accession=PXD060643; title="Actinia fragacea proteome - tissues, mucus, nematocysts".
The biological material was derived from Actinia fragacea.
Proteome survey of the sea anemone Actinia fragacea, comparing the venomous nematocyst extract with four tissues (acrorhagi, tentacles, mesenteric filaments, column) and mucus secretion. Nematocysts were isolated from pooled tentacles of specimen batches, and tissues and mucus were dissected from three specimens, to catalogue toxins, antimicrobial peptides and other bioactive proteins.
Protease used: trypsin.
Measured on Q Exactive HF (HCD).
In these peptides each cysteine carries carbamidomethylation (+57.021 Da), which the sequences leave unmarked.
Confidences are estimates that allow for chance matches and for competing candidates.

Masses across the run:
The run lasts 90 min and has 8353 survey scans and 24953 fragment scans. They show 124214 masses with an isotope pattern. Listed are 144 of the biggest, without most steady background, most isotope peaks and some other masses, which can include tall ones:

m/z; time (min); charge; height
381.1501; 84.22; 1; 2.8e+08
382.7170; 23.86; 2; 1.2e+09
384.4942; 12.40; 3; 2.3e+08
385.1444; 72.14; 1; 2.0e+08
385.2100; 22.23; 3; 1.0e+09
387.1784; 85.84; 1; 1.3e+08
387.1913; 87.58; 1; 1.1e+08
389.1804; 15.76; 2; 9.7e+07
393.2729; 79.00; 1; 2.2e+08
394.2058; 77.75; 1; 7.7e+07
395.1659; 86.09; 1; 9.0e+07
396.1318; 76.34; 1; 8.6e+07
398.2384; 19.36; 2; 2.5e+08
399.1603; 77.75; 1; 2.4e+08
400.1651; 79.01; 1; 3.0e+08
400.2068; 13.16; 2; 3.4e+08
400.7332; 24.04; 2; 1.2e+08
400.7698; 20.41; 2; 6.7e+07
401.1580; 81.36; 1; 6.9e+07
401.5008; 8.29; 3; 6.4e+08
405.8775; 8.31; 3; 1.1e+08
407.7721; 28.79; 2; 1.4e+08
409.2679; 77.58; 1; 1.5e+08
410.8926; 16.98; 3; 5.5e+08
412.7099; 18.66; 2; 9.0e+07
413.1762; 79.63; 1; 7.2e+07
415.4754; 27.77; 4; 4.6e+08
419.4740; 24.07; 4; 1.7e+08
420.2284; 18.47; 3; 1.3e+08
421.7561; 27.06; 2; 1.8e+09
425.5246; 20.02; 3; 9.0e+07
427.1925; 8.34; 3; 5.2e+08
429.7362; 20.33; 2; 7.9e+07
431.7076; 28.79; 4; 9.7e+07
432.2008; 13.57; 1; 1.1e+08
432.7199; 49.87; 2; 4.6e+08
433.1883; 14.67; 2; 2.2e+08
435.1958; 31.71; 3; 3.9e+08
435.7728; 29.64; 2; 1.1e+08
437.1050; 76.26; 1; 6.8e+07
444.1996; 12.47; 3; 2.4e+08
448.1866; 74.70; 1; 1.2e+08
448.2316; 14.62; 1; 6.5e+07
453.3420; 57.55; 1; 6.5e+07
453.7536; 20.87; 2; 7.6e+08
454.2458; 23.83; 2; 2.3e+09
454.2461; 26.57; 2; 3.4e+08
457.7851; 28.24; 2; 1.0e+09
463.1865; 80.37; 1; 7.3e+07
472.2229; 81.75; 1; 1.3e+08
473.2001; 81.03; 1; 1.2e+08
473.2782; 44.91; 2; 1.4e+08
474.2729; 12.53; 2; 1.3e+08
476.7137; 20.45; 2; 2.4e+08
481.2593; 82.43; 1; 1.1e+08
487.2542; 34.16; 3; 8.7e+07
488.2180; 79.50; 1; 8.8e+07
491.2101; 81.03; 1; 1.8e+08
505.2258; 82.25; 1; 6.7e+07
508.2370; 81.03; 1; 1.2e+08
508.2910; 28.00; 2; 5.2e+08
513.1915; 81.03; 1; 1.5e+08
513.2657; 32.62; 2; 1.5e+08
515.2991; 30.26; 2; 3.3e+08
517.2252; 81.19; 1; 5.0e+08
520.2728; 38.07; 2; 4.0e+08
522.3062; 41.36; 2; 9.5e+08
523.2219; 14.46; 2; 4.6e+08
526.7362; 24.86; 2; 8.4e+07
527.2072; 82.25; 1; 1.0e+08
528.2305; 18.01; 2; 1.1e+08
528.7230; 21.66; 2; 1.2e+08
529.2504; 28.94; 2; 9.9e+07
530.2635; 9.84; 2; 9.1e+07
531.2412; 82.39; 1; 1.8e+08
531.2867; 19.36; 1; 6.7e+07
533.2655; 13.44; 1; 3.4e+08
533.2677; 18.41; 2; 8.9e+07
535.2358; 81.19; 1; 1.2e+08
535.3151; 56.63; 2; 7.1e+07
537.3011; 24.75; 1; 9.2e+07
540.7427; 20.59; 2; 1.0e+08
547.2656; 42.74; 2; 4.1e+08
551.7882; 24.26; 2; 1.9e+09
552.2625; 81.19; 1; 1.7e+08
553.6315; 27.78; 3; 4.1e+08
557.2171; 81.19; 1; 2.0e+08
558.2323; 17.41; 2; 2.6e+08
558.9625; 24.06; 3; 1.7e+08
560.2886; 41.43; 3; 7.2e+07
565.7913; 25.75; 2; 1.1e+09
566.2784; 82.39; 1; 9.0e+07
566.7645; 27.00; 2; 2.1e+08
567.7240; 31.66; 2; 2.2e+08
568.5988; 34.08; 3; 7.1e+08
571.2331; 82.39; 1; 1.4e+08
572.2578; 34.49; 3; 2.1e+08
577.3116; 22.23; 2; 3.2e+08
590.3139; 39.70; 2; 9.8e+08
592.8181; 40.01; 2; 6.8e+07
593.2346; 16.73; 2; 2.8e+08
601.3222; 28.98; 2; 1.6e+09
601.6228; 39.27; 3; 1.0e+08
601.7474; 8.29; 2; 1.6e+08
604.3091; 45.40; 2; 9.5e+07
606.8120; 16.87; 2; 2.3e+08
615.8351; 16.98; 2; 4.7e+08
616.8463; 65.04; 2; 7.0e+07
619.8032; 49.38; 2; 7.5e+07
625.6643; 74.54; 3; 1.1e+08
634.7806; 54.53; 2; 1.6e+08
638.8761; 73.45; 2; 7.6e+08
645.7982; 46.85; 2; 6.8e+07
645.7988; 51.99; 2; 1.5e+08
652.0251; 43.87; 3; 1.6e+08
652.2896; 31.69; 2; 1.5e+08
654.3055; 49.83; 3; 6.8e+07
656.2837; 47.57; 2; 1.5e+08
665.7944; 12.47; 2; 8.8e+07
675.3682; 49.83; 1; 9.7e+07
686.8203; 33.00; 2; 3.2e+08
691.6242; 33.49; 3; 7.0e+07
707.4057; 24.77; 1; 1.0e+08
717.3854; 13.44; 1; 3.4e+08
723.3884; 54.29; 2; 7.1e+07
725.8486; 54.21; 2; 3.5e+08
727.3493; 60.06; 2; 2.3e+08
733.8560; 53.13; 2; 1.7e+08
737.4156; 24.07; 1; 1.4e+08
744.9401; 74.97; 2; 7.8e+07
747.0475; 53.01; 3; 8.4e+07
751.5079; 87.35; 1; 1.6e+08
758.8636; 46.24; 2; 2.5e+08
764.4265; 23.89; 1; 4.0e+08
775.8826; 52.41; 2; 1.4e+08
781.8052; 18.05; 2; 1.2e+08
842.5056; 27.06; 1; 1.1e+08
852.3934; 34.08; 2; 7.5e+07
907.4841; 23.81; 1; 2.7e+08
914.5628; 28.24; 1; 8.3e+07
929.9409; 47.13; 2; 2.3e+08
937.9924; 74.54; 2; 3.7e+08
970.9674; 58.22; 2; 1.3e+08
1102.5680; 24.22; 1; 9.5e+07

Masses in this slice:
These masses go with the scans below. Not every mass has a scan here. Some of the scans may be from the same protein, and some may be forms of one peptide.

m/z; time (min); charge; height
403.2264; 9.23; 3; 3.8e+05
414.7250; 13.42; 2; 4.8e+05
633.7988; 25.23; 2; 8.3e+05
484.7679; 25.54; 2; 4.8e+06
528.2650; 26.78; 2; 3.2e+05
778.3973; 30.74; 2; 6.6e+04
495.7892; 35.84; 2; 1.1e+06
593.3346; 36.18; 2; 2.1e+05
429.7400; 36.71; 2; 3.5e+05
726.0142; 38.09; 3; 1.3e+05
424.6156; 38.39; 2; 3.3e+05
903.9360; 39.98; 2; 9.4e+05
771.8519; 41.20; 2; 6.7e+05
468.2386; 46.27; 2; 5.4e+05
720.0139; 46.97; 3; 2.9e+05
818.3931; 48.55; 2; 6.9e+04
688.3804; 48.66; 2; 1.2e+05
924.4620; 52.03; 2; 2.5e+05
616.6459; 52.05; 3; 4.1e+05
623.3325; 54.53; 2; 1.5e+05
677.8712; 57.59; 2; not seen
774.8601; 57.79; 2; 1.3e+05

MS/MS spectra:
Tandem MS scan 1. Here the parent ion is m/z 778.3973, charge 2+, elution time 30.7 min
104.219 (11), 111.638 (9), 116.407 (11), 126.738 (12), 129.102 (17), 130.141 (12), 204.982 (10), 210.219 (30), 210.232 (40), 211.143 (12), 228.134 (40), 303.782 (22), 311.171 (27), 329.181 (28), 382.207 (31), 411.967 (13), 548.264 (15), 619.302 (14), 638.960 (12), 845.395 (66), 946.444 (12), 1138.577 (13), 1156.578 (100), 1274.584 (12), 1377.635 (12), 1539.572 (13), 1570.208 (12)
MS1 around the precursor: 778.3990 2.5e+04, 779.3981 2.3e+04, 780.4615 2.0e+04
Peak identities: 548.264 y5, 619.302 y6, 845.395 y8, 946.444 y9, 1156.578 y11, 228.134 b2, 329.181 b3, 129.102 y1-H2O, 1138.577 y11-H2O, 311.171 b3-H2O, 382.207 b4-H2O, 211.143 int PL
Best hit: INTAPLTPEAAQDSK, 99%
Source protein: Uncharacterized protein LOC116287411 isoform X1 (LOC116287411, A0A6P8HBS0, Actinia tenebrosa)

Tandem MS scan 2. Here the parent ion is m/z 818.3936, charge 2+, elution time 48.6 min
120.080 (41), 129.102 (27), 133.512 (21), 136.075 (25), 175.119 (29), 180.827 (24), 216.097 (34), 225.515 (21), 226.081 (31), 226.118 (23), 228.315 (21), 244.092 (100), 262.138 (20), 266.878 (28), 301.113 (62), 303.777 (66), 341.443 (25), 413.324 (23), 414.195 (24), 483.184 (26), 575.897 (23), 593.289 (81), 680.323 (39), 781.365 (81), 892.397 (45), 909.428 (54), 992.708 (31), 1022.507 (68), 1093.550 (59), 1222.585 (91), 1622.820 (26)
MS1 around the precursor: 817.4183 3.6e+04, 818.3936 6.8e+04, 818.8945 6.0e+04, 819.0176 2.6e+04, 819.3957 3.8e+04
Peak identities: 262.138 y2, 593.289 y5, 680.323 y6, 781.365 y7, 909.428 y8, 1022.507 y9, 1093.550 y10, 1222.585 y11, 244.092 b2, 301.113 b3, 414.195 b4, 129.102 y1-H2O, 892.397 y8-NH3, 226.081 b2-H2O, 216.097 a2, 120.080 Imm-F
Best hit: NEGLEAIQTSPFSDK, 99%
Source protein: Serine/threonine-protein phosphatase CPPED1-like (LOC116295662, A0A6P8HVP6, Actinia tenebrosa)

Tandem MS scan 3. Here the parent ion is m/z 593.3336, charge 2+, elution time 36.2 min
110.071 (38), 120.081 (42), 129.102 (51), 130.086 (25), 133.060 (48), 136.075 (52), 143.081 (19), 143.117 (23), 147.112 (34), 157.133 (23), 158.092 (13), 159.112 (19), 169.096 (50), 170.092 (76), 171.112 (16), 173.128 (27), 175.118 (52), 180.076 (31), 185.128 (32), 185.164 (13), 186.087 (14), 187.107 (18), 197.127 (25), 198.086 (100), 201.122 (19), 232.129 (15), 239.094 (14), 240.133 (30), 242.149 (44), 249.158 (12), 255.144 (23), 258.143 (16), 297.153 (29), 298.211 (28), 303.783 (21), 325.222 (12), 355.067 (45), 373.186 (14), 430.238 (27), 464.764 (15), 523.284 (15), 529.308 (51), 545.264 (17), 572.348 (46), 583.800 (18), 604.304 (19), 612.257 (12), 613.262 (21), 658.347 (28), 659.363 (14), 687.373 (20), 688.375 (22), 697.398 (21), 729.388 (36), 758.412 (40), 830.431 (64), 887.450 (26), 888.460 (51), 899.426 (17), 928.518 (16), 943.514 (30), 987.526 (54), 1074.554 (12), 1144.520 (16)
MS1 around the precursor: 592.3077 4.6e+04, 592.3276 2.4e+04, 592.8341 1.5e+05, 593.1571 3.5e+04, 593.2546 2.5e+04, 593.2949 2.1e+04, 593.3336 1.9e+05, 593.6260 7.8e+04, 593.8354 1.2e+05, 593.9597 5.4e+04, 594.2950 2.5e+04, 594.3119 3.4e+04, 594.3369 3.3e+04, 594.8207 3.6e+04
Peak identities: 175.118 y1, 430.238 y4, 545.264 y5, 658.347 y6, 729.388 y7, 830.431 y8, 943.514 y9, 143.081 b2, 242.149 b3, 158.092 y1-NH3, 255.144 y2-NH3
Best hit: AAVITAIDSAPR with an M+1 precursor, 99%
Source protein: Uncharacterized protein LOC116287411 isoform X1 (LOC116287411, A0A6P8HBS0, Actinia tenebrosa)

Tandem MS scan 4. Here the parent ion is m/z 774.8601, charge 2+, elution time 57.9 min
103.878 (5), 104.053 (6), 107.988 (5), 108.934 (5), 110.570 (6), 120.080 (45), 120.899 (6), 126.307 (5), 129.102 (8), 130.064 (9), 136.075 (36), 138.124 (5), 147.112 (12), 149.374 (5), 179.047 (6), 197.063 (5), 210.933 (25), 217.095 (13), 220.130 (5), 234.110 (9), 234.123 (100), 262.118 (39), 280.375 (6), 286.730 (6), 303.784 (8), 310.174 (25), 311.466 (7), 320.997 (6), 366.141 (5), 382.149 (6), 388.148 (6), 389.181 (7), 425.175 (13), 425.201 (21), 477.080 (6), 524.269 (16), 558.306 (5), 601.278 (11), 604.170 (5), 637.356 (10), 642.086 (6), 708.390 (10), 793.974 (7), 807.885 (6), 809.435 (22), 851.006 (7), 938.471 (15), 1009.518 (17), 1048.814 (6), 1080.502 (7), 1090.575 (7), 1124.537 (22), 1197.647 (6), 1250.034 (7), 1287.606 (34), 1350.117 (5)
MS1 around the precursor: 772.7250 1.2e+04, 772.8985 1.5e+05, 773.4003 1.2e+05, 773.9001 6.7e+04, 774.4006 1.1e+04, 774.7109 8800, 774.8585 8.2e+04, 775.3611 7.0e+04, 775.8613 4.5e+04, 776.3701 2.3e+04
Peak identities: 147.112 y1, 310.174 y2, 425.201 y3, 524.269 y4, 637.356 y5, 708.390 y6, 809.435 y7, 938.471 y8, 1009.518 y9, 1287.606 y11, 262.118 b2, 425.175 b3, 129.102 y1-H2O, 234.123 a2, 120.080 Imm-F, 136.075 Imm-Y
Best hit: NFYDAETALVDYK, 99%
Source protein: Serpin B6-like (LOC116303479, A0A6P8IPU0, Actinia tenebrosa)

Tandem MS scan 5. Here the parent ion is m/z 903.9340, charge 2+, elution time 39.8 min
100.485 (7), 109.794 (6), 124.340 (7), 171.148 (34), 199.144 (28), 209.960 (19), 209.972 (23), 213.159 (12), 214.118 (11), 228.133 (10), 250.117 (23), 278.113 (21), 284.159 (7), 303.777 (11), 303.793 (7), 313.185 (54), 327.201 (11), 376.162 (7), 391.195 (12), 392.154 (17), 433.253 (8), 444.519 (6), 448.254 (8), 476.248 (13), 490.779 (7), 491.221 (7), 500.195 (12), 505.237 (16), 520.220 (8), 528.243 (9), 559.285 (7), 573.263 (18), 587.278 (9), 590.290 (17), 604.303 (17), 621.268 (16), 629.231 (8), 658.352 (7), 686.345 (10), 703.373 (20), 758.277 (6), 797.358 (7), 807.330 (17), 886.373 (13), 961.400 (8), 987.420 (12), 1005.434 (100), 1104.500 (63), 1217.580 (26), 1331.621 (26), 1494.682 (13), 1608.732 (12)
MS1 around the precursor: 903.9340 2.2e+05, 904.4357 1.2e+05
Peak identities: 520.220 y4, 621.268 y5, 807.330 y7, 1005.434 y9, 1104.500 y10, 1217.580 y11, 1331.621 y12, 1494.682 y13, 1608.732 y14, 199.144 b2, 313.185 b3, 476.248 b4, 590.290 b5, 703.373 b6, 886.373 y8-H2O, 987.420 y9-H2O, 573.263 b5-NH3, 686.345 b6-NH3, 171.148 a2, 448.254 a4, 213.159 int LV, 214.118 int VN, 228.133 int NL, 250.117 int NY-CO, 278.113 int NY, 327.201 int NLV, 391.195 int YNL, 392.154 int NYN, 491.221 int VNYN, 500.195 int PGETD, 505.237 int NYNL
Best hit: VVNYNLVTPGETDEEK, 99%
Source protein: Fimbrin (LOC116306387, A0A6P8J2J9, Actinia tenebrosa)

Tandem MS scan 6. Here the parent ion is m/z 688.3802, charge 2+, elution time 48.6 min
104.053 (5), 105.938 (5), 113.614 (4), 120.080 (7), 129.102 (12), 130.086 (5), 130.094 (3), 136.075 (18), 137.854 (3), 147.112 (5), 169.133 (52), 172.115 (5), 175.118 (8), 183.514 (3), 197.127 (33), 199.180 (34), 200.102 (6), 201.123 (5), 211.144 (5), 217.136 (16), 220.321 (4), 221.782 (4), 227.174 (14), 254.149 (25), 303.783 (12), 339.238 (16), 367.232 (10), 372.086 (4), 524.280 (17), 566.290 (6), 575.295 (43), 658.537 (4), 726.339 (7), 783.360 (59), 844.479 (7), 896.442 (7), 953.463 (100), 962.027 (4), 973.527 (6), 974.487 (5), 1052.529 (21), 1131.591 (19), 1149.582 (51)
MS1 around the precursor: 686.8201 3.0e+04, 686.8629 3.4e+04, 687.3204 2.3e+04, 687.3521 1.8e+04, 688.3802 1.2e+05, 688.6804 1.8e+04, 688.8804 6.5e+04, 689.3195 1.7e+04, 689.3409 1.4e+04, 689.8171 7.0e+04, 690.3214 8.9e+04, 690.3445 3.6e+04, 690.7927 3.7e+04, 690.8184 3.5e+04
Peak identities: 175.118 y1, 524.280 y4, 726.339 y6, 783.360 y7, 896.442 y8, 953.463 y9, 1052.529 y10, 1149.582 y11, 575.295 y11 2+, 227.174 b2, 566.290 y11-H2O 2+, 199.180 a2, 169.133 int PV-CO, 197.127 int PV, 211.144 int IP, 254.149 int PVG, 367.232 int IPVG, 136.075 Imm-Y
Best hit: IIPVGIGSDVSYR, 99%
Source protein: Uncharacterized protein LOC116287411 isoform X1 (LOC116287411, A0A6P8HBS0, Actinia tenebrosa)

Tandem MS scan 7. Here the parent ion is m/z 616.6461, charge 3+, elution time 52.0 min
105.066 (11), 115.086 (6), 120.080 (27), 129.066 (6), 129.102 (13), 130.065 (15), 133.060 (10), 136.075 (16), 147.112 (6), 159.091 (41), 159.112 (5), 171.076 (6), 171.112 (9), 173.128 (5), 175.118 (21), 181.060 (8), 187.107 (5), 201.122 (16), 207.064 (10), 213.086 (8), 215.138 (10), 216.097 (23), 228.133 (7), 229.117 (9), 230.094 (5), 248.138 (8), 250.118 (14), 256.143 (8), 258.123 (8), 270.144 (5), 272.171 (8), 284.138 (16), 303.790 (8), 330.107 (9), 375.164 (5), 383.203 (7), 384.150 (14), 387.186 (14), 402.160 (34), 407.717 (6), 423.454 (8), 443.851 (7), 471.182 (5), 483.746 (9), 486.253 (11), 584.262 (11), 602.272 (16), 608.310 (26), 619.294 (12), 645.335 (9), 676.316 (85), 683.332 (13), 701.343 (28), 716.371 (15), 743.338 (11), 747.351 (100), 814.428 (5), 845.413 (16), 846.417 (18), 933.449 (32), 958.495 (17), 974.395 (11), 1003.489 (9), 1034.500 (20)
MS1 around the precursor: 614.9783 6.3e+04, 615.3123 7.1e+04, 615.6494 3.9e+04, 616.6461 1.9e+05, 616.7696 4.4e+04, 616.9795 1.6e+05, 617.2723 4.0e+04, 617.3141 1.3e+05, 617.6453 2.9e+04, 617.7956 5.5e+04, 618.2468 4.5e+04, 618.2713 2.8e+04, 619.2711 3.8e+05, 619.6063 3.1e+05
Peak identities: 175.118 y1, 619.294 y5, 676.316 y6, 747.351 y7, 846.417 y8, 933.449 y9, 1034.500 y10, 216.097 b2, 602.272 b6, 701.343 b7, 814.428 b8, 584.262 b6-H2O, 683.332 b7-H2O, 129.066 int AG, 159.112 int SV-CO, 171.112 int VA, 173.128 int TV-CO, 187.107 int SV, 201.122 int TV, 215.138 int IT, 228.133 int VAG, 387.186 int DTVA
Best hit: SQDTVAVITSVAGNCVAR, 99%
Source protein: Glutamyl aminopeptidase-like (LOC116299876, A0A6P8IDN8, Actinia tenebrosa)

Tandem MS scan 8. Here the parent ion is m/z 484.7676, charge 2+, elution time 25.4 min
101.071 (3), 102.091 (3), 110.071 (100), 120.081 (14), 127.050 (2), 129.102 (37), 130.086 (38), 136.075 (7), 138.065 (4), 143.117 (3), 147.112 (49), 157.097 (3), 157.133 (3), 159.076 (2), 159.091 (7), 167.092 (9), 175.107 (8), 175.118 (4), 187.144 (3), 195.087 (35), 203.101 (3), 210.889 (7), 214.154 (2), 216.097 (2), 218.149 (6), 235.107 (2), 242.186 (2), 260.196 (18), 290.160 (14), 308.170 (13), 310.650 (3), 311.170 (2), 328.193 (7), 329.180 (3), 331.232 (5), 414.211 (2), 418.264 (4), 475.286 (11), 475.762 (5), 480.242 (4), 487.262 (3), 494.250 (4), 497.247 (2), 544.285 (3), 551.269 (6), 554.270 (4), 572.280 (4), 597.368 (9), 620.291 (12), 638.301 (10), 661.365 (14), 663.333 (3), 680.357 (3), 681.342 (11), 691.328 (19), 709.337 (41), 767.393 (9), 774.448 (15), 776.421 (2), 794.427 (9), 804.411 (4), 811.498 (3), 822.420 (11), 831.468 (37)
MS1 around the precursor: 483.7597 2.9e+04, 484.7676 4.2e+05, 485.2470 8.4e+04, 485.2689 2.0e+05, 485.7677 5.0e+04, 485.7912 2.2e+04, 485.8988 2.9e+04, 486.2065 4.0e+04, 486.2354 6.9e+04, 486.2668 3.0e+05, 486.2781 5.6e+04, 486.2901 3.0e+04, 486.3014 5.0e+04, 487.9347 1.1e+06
Peak identities: 147.112 y1, 260.196 y2, 331.232 y3, 418.264 y4, 475.286 y5, 661.365 y6, 774.448 y7, 831.468 y8, 195.087 b2, 308.170 b3, 494.250 b4, 551.269 b5, 638.301 b6, 709.337 b7, 822.420 b8, 129.102 y1-H2O, 130.086 y1-NH3, 242.186 y2-H2O, 290.160 b3-H2O, 620.291 b6-H2O, 310.650 b6-H2O 2+, 691.328 b7-H2O, 804.411 b8-H2O, 167.092 a2, 681.342 a7, 794.427 a8, 475.762 parent-H2O 2+, 159.076 int SA, 216.097 int GSA, 329.180 int GSAL, 414.211 int GLWG, 110.071 Imm-H, 159.091 Imm-W
Best hit: HGLWGSALK, 99%
Source protein: Betaine--homocysteine S-methyltransferase 1-like isoform X1 (LOC116297504, A0A6P8I1E8, Actinia tenebrosa)

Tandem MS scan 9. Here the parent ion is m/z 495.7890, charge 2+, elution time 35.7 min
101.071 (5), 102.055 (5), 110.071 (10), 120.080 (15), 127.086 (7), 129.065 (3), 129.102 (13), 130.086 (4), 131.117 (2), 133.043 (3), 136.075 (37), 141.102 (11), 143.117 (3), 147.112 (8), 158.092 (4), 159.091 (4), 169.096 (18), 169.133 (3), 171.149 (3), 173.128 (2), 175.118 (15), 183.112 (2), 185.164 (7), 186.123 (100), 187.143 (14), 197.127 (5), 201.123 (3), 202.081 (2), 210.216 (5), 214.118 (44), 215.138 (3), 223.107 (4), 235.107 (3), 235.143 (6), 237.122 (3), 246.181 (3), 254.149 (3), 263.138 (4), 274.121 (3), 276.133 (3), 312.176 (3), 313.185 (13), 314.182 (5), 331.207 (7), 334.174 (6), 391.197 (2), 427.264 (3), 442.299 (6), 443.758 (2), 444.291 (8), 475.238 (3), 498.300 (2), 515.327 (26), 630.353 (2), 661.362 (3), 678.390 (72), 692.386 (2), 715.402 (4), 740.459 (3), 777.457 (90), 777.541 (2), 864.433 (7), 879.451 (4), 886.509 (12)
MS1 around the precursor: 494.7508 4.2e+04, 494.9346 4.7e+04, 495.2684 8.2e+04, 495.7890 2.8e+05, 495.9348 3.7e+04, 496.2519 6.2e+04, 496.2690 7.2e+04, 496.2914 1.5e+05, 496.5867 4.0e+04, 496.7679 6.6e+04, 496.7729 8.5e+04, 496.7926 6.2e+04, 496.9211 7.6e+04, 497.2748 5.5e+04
Peak identities: 175.118 y1, 331.207 y3, 444.291 y4, 515.327 y5, 678.390 y6, 777.457 y7, 214.118 b2, 313.185 b3, 158.092 y1-NH3, 314.182 y3-NH3, 427.264 y4-NH3, 498.300 y5-NH3, 661.362 y6-NH3, 186.123 a2, 235.107 int YA, 235.143 int VY-CO, 263.138 int VY, 334.174 int VYA, 136.075 Imm-Y
Best hit: NVVYAIGVR, 99%
Source protein: Glutamyl aminopeptidase-like (LOC116299876, A0A6P8IDN8, Actinia tenebrosa)

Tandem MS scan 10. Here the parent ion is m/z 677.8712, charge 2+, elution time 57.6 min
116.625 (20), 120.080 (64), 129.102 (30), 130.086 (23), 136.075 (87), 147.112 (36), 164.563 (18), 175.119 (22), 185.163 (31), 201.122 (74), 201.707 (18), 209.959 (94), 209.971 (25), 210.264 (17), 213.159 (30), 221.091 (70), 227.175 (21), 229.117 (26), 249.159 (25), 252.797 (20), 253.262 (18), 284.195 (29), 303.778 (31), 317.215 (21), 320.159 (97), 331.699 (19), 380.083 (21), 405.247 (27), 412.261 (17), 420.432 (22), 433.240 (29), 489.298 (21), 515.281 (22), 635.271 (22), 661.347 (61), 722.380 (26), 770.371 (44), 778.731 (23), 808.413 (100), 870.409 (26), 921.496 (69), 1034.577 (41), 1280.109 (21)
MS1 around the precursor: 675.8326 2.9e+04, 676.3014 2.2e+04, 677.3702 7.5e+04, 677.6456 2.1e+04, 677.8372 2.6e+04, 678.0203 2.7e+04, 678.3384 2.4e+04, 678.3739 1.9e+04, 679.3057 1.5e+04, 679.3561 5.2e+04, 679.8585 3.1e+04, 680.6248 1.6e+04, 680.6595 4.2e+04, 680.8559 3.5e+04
Peak identities: 147.112 y1, 317.215 y3, 489.298 y5, 661.347 y7, 808.413 y8, 921.496 y9, 1034.577 y10, 221.091 b2, 320.159 b3, 433.240 b4, 129.102 y1-H2O, 130.086 y1-NH3, 201.122 y2-NH3, 405.247 a4, 185.163 int VI-CO, 213.159 int VI, 227.175 int IL, 120.080 Imm-F, 136.075 Imm-Y
Best hit: YGVILFGDTAVAK with an M+1 precursor, 99%
Source protein: Uncharacterized protein LOC116287411 isoform X1 (LOC116287411, A0A6P8HBS0, Actinia tenebrosa)

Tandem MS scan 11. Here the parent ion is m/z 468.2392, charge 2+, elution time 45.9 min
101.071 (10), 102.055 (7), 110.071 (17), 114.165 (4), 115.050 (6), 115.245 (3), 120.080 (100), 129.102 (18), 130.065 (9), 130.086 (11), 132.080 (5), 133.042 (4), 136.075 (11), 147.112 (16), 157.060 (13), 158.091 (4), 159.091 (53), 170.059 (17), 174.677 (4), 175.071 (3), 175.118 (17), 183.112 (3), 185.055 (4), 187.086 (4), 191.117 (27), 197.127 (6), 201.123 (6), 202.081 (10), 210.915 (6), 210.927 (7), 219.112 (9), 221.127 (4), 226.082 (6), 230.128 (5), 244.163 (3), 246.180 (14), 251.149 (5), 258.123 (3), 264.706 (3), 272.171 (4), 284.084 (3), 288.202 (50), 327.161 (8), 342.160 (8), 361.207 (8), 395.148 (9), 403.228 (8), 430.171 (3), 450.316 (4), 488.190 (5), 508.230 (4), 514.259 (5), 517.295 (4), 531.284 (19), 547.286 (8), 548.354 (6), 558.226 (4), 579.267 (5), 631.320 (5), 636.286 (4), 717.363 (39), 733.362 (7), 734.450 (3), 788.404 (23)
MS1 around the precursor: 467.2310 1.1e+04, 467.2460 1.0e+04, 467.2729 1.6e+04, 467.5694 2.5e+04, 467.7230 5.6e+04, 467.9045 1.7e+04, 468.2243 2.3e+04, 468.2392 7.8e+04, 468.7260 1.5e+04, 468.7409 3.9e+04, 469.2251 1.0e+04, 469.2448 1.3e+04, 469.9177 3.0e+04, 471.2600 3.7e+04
Peak identities: 175.118 y1, 288.202 y2, 403.228 y3, 531.284 y4, 717.363 y5, 788.404 y6, 219.112 b2, 158.091 y1-NH3, 514.259 y4-NH3, 191.117 a2, 230.128 int AW-CO, 258.123 int AW, 430.171 int WQD, 101.071 Imm-Q, 120.080 Imm-F, 159.091 Imm-W
Best hit: FAWQDIR, 99%
Source protein: Glutamyl aminopeptidase-like (LOC116299876, A0A6P8IDN8, Actinia tenebrosa)

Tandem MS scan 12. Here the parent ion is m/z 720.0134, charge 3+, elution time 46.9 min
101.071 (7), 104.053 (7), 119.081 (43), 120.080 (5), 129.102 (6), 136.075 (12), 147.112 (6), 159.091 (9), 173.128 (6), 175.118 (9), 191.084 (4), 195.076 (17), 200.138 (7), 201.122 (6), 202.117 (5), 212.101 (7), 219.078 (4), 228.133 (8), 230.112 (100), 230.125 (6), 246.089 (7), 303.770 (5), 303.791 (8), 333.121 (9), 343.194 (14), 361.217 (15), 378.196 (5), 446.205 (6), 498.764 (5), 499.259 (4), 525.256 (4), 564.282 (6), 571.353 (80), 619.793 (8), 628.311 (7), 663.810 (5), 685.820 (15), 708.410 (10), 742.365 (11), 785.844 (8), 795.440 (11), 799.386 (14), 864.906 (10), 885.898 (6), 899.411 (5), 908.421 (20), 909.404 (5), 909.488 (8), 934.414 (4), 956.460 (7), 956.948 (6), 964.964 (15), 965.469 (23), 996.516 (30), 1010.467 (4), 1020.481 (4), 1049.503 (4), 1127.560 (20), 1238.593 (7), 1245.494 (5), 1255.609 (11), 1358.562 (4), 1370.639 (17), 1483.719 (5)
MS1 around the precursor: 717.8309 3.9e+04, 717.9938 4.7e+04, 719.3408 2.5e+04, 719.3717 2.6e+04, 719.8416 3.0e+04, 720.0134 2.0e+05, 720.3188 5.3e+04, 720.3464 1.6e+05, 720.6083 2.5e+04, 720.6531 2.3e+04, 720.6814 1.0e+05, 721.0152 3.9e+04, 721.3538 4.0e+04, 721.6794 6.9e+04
Peak identities: 175.118 y1, 361.217 y3, 571.353 y5, 708.410 y6, 795.440 y7, 909.488 y8, 996.516 y9, 498.764 y9 2+, 1127.560 y10, 564.282 y10 2+, 1255.609 y11, 628.311 y11 2+, 1370.639 y12, 685.820 y12 2+, 1483.719 y13, 742.365 y13 2+, 799.386 y14 2+, 864.906 y15 2+, 908.421 y16 2+, 964.964 y17 2+, 230.112 b2, 343.194 b3, 899.411 b16 2+, 1238.593 y11-NH3, 619.793 y11-NH3 2+, 1020.481 y18-NH3 2+, 212.101 b2-H2O, 934.414 b17-NH3 2+, 202.117 a2, 173.128 int LS-CO, 191.084 int SM-CO, 200.138 int NL-CO, 201.122 int LS, 219.078 int SM, 228.133 int NL, 246.089 int MN, 333.121 int SMN, 446.205 int LSMN, 101.071 Imm-Q, 104.053 Imm-M, 965.469 y17 2+ isotope
Best hit: TQLSMNLDQMSNSHPISVR, 99%
Source protein: Glutamyl aminopeptidase-like (LOC116299876, A0A6P8IDN8, Actinia tenebrosa)

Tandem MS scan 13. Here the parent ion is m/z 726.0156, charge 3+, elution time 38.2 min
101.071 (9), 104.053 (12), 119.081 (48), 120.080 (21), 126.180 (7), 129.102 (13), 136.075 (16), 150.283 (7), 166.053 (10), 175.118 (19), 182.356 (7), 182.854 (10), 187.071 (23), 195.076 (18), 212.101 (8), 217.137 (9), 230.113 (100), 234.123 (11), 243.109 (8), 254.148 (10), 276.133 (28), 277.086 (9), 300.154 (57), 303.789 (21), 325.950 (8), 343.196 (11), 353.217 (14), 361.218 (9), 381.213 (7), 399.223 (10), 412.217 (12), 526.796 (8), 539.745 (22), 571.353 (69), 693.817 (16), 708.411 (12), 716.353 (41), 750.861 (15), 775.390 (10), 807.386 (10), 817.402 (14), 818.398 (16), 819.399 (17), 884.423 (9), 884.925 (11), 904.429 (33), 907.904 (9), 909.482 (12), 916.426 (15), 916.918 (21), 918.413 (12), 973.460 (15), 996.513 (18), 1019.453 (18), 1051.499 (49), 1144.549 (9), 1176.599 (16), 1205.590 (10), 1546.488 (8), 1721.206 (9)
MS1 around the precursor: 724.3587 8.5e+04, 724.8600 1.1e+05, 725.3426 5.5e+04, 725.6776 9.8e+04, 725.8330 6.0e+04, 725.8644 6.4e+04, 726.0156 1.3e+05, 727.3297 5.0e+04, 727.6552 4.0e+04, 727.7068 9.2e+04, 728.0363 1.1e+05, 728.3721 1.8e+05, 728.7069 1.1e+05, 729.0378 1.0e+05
Peak identities: 175.118 y1, 361.218 y3, 571.353 y5, 708.411 y6, 909.482 y8, 996.513 y9, 693.817 y12 2+, 807.386 y14 2+, 916.426 y16 2+, 230.113 b2, 343.196 b3, 775.390 y14-CH4SO 2+, 884.423 y16-CH4SO 2+, 907.904 y16-NH3 2+, 212.101 b2-H2O, 412.217 b4-H2O, 101.071 Imm-Q, 104.053 Imm-M, 884.925 y16-CH4SO 2+ isotope
Best hit: TQLSMNLDQM(ox)SNSHPISVR with an M+2 precursor, 98%
Source protein: Glutamyl aminopeptidase-like (LOC116299876, A0A6P8IDN8, Actinia tenebrosa)

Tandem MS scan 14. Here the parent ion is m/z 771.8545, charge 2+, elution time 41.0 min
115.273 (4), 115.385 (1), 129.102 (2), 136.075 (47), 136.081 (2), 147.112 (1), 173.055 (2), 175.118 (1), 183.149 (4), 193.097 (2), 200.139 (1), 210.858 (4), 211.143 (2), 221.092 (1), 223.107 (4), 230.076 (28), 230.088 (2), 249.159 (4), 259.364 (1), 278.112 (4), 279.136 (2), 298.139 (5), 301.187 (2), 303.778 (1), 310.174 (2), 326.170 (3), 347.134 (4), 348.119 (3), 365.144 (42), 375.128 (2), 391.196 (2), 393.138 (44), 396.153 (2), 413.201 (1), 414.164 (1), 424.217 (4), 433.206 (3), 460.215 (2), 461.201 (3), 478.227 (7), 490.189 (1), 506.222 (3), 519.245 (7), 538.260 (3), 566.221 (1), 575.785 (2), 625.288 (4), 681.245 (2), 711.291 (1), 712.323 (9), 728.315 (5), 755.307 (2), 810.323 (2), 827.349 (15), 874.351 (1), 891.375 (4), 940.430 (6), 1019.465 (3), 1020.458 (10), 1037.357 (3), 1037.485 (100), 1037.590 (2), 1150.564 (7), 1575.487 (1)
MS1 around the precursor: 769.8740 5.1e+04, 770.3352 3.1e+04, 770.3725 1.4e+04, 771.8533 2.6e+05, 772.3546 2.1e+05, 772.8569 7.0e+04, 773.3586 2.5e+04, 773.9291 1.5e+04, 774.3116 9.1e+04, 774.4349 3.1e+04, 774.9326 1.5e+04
Peak identities: 147.112 y1, 310.174 y2, 424.217 y3, 538.260 y4, 625.288 y5, 712.323 y6, 827.349 y7, 940.430 y8, 1037.485 y9, 519.245 y9 2+, 1150.564 y10, 575.785 y10 2+, 173.055 b2, 230.076 b3, 393.138 b4, 506.222 b5, 129.102 y1-H2O, 810.323 y7-NH3, 1019.465 y9-H2O, 1020.458 y9-NH3, 375.128 b4-H2O, 365.144 a4, 478.227 a5, 183.149 int IP-CO, 193.097 int GY-CO, 211.143 int IP, 221.092 int GY, 278.112 int NY, 326.170 int PID, 391.196 int GGYI, 413.201 int PIDS, 136.075 Imm-Y
Best hit: DGGYIPIDSSNNYK, 99%
Source protein: Fimbrin (LOC116306387, A0A6P8J2J9, Actinia tenebrosa)

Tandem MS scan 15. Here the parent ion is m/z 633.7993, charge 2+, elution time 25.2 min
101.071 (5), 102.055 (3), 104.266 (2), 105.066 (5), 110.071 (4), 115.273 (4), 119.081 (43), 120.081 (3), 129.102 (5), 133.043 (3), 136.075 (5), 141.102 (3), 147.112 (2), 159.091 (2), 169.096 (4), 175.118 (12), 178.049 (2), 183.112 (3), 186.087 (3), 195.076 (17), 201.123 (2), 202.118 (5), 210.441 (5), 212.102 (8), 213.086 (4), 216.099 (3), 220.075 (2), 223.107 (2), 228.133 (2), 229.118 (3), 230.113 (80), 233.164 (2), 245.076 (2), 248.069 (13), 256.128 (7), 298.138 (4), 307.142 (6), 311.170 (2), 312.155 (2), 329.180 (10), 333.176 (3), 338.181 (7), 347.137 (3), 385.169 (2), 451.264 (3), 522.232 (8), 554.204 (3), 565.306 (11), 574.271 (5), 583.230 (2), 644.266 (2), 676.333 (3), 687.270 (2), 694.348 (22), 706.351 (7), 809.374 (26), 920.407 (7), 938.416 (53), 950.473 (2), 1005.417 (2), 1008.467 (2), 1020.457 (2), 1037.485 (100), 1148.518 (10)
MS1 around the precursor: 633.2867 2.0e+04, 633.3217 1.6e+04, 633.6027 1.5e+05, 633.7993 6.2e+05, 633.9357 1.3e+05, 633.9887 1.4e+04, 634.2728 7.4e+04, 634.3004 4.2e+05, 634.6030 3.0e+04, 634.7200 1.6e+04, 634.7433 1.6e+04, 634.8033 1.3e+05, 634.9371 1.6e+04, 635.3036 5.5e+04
Peak identities: 175.118 y1, 338.181 y2, 451.264 y3, 565.306 y4, 694.348 y5, 809.374 y6, 938.416 y7, 1037.485 y8, 230.113 b2, 329.180 b3, 676.333 y5-H2O, 920.407 y7-H2O, 1020.457 y8-NH3, 1148.518 y9-NH3, 574.271 y9-H2O 2+, 212.102 b2-H2O, 213.086 b2-NH3, 311.170 b3-H2O, 312.155 b3-NH3, 202.118 a2, 201.123 int VE-CO, 228.133 int QV, 229.118 int VE, 245.076 int ED, 101.071 Imm-Q, 102.055 Imm-E, 136.075 Imm-Y
Best hit: TQVEDENLYR, 99%
Source protein: Fimbrin (LOC116306387, A0A6P8J2J9, Actinia tenebrosa)

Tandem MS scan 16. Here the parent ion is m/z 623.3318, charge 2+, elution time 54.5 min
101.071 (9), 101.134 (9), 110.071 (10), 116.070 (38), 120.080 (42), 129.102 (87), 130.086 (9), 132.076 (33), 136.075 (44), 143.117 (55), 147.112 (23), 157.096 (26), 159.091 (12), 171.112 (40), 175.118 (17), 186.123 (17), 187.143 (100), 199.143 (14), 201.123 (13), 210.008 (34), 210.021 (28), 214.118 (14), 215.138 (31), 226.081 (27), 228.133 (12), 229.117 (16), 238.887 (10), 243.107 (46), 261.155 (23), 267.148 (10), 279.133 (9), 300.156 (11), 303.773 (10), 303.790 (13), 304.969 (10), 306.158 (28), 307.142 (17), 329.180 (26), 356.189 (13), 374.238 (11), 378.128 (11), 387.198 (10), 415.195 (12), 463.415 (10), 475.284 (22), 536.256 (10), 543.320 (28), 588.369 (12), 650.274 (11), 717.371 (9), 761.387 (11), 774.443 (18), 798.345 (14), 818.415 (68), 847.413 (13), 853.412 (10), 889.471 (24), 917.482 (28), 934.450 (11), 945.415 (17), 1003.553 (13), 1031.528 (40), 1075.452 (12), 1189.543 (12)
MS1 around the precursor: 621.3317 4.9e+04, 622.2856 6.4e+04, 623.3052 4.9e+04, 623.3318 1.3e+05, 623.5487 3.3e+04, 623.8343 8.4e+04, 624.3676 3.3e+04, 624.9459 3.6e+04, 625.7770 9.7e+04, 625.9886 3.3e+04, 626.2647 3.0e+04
Peak identities: 147.112 y1, 261.155 y2, 374.238 y3, 475.284 y4, 588.369 y5, 774.443 y6, 889.471 y7, 243.107 b2, 356.189 b3, 129.102 y1-H2O, 130.086 y1-NH3, 226.081 b2-NH3, 853.412 b7-H2O, 101.071 Imm-Q, 159.091 Imm-W
Best hit: NQLDWITLNK with an M+1 precursor, 99%
Source protein: Uncharacterized protein LOC116287411 isoform X1 (LOC116287411, A0A6P8HBS0, Actinia tenebrosa)

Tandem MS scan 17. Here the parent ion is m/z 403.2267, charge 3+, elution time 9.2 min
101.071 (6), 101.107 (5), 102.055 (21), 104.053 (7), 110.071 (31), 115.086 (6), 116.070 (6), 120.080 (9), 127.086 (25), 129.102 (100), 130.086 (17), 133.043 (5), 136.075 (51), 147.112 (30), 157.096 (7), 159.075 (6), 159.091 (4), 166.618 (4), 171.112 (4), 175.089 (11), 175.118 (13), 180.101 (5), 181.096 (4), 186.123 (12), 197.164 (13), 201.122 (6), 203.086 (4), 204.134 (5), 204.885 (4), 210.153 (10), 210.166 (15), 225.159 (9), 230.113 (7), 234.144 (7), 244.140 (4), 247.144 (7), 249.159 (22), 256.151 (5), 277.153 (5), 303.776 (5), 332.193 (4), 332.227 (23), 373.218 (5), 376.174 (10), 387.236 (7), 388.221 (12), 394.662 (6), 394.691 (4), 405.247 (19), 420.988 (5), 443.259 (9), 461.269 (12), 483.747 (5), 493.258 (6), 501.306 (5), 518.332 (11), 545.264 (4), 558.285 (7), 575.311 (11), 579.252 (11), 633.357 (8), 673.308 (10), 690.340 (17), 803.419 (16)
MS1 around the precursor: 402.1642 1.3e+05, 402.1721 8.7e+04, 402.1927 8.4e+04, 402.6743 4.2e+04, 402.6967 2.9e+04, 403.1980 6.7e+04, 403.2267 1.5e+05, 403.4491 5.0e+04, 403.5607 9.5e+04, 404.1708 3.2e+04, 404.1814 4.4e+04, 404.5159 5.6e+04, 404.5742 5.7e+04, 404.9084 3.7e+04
Peak identities: 147.112 y1, 332.227 y3, 166.618 y3 2+, 461.269 y4, 575.311 y5, 690.340 y6, 803.419 y7, 483.747 y8 2+, 405.247 b3, 518.332 b4, 633.357 b5, 129.102 y1-H2O, 130.086 y1-NH3, 443.259 y4-H2O, 558.285 y5-NH3, 673.308 y6-NH3, 225.159 b2-NH3, 387.236 b3-H2O, 388.221 b3-NH3, 501.306 b4-NH3, 101.107 a1, 102.055 Imm-E, 136.075 Imm-Y
Best hit: KLYLDNEGKK, 99%
Source protein: Glutamyl aminopeptidase-like (LOC116299876, A0A6P8IDN8, Actinia tenebrosa)

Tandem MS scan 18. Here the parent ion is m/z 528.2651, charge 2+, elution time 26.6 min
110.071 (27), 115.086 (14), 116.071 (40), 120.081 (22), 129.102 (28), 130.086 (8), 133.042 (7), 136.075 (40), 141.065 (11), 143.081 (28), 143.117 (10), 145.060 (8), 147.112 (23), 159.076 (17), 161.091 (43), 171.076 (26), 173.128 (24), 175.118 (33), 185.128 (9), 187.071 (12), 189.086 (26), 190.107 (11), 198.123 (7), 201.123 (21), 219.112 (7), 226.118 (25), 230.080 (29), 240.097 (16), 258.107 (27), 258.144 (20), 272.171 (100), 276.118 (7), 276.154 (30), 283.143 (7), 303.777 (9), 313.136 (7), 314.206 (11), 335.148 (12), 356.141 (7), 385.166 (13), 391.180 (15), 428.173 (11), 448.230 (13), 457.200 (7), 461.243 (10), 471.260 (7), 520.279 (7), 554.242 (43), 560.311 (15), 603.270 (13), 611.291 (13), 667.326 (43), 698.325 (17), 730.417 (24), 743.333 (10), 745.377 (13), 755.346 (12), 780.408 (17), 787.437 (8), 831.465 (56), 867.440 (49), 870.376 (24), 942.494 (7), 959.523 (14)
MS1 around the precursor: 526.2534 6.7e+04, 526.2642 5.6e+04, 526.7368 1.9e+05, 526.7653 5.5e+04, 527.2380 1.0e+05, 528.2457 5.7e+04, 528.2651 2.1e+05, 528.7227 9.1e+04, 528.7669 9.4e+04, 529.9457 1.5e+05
Peak identities: 147.112 y1, 276.154 y2, 391.180 y3, 554.242 y4, 667.326 y5, 780.408 y6, 867.440 y7, 189.086 b2, 276.118 b3, 129.102 y1-H2O, 130.086 y1-NH3, 258.144 y2-H2O, 171.076 b2-H2O, 258.107 b3-H2O, 161.091 a2, 314.206 int SLL, 136.075 Imm-Y
Best hit: STSLLYDEK, 99%
Source protein: Glutamyl aminopeptidase-like (LOC116299876, A0A6P8IDN8, Actinia tenebrosa)

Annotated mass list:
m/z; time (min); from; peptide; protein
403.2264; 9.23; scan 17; KLYLDNEGKK; Glutamyl aminopeptidase-like (A0A6P8IDN8)
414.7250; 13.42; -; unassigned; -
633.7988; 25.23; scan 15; TQVEDENLYR; Fimbrin (A0A6P8J2J9)
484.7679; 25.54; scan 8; HGLWGSALK; Betaine--homocysteine S-methyltransferase 1-like isoform X1 (A0A6P8I1E8)
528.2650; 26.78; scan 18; STSLLYDEK; Glutamyl aminopeptidase-like (A0A6P8IDN8)
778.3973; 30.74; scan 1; INTAPLTPEAAQDSK; Uncharacterized protein LOC116287411 isoform X1 (A0A6P8HBS0)
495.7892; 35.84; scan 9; NVVYAIGVR; Glutamyl aminopeptidase-like (A0A6P8IDN8)
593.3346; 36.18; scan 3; AAVITAIDSAPR with an M+1 precursor; Uncharacterized protein LOC116287411 isoform X1 (A0A6P8HBS0)
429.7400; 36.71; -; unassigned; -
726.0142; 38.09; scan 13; TQLSMNLDQM(ox)SNSHPISVR with an M+2 precursor; Glutamyl aminopeptidase-like (A0A6P8IDN8)
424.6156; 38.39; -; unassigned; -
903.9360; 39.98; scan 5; VVNYNLVTPGETDEEK; Fimbrin (A0A6P8J2J9)
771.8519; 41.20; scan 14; DGGYIPIDSSNNYK; Fimbrin (A0A6P8J2J9)
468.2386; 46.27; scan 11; FAWQDIR; Glutamyl aminopeptidase-like (A0A6P8IDN8)
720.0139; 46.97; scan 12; TQLSMNLDQMSNSHPISVR; Glutamyl aminopeptidase-like (A0A6P8IDN8)
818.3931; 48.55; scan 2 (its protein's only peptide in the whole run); NEGLEAIQTSPFSDK; Serine/threonine-protein phosphatase CPPED1-like (A0A6P8HVP6) (rests on one peptide)
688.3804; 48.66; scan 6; IIPVGIGSDVSYR; Uncharacterized protein LOC116287411 isoform X1 (A0A6P8HBS0)
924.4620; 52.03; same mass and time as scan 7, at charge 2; SQDTVAVITSVAGNCVAR; Glutamyl aminopeptidase-like (A0A6P8IDN8)
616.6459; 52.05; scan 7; SQDTVAVITSVAGNCVAR; Glutamyl aminopeptidase-like (A0A6P8IDN8)
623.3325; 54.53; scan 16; NQLDWITLNK with an M+1 precursor; Uncharacterized protein LOC116287411 isoform X1 (A0A6P8HBS0)
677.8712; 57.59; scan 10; YGVILFGDTAVAK with an M+1 precursor; Uncharacterized protein LOC116287411 isoform X1 (A0A6P8HBS0)
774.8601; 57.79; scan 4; NFYDAETALVDYK; Serpin B6-like (A0A6P8IPU0)

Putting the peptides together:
- Scans 1, 3, 6, 10 and 16: 5 peptides of Uncharacterized protein LOC116287411 isoform X1 (LOC116287411, A0A6P8HBS0, Actinia tenebrosa). These scans cover residues 869-883, 1146-1157, 1858-1870, 2706-2715 and 3068-3080 of its 4111 residues.
- Scans 5, 14 and 15: 3 peptides of Fimbrin (LOC116306387, A0A6P8J2J9, Actinia tenebrosa). These scans cover residues 172-185, 417-426 and 601-616 of its 676 residues.
- Scans 7, 9, 11, 12, 13, 17 and 18: 6 peptides of Glutamyl aminopeptidase-like (LOC116299876, A0A6P8IDN8, Actinia tenebrosa). These scans cover residues 117-133, 412-420, 488-506, 834-842 and 896-913 of its 1081 residues.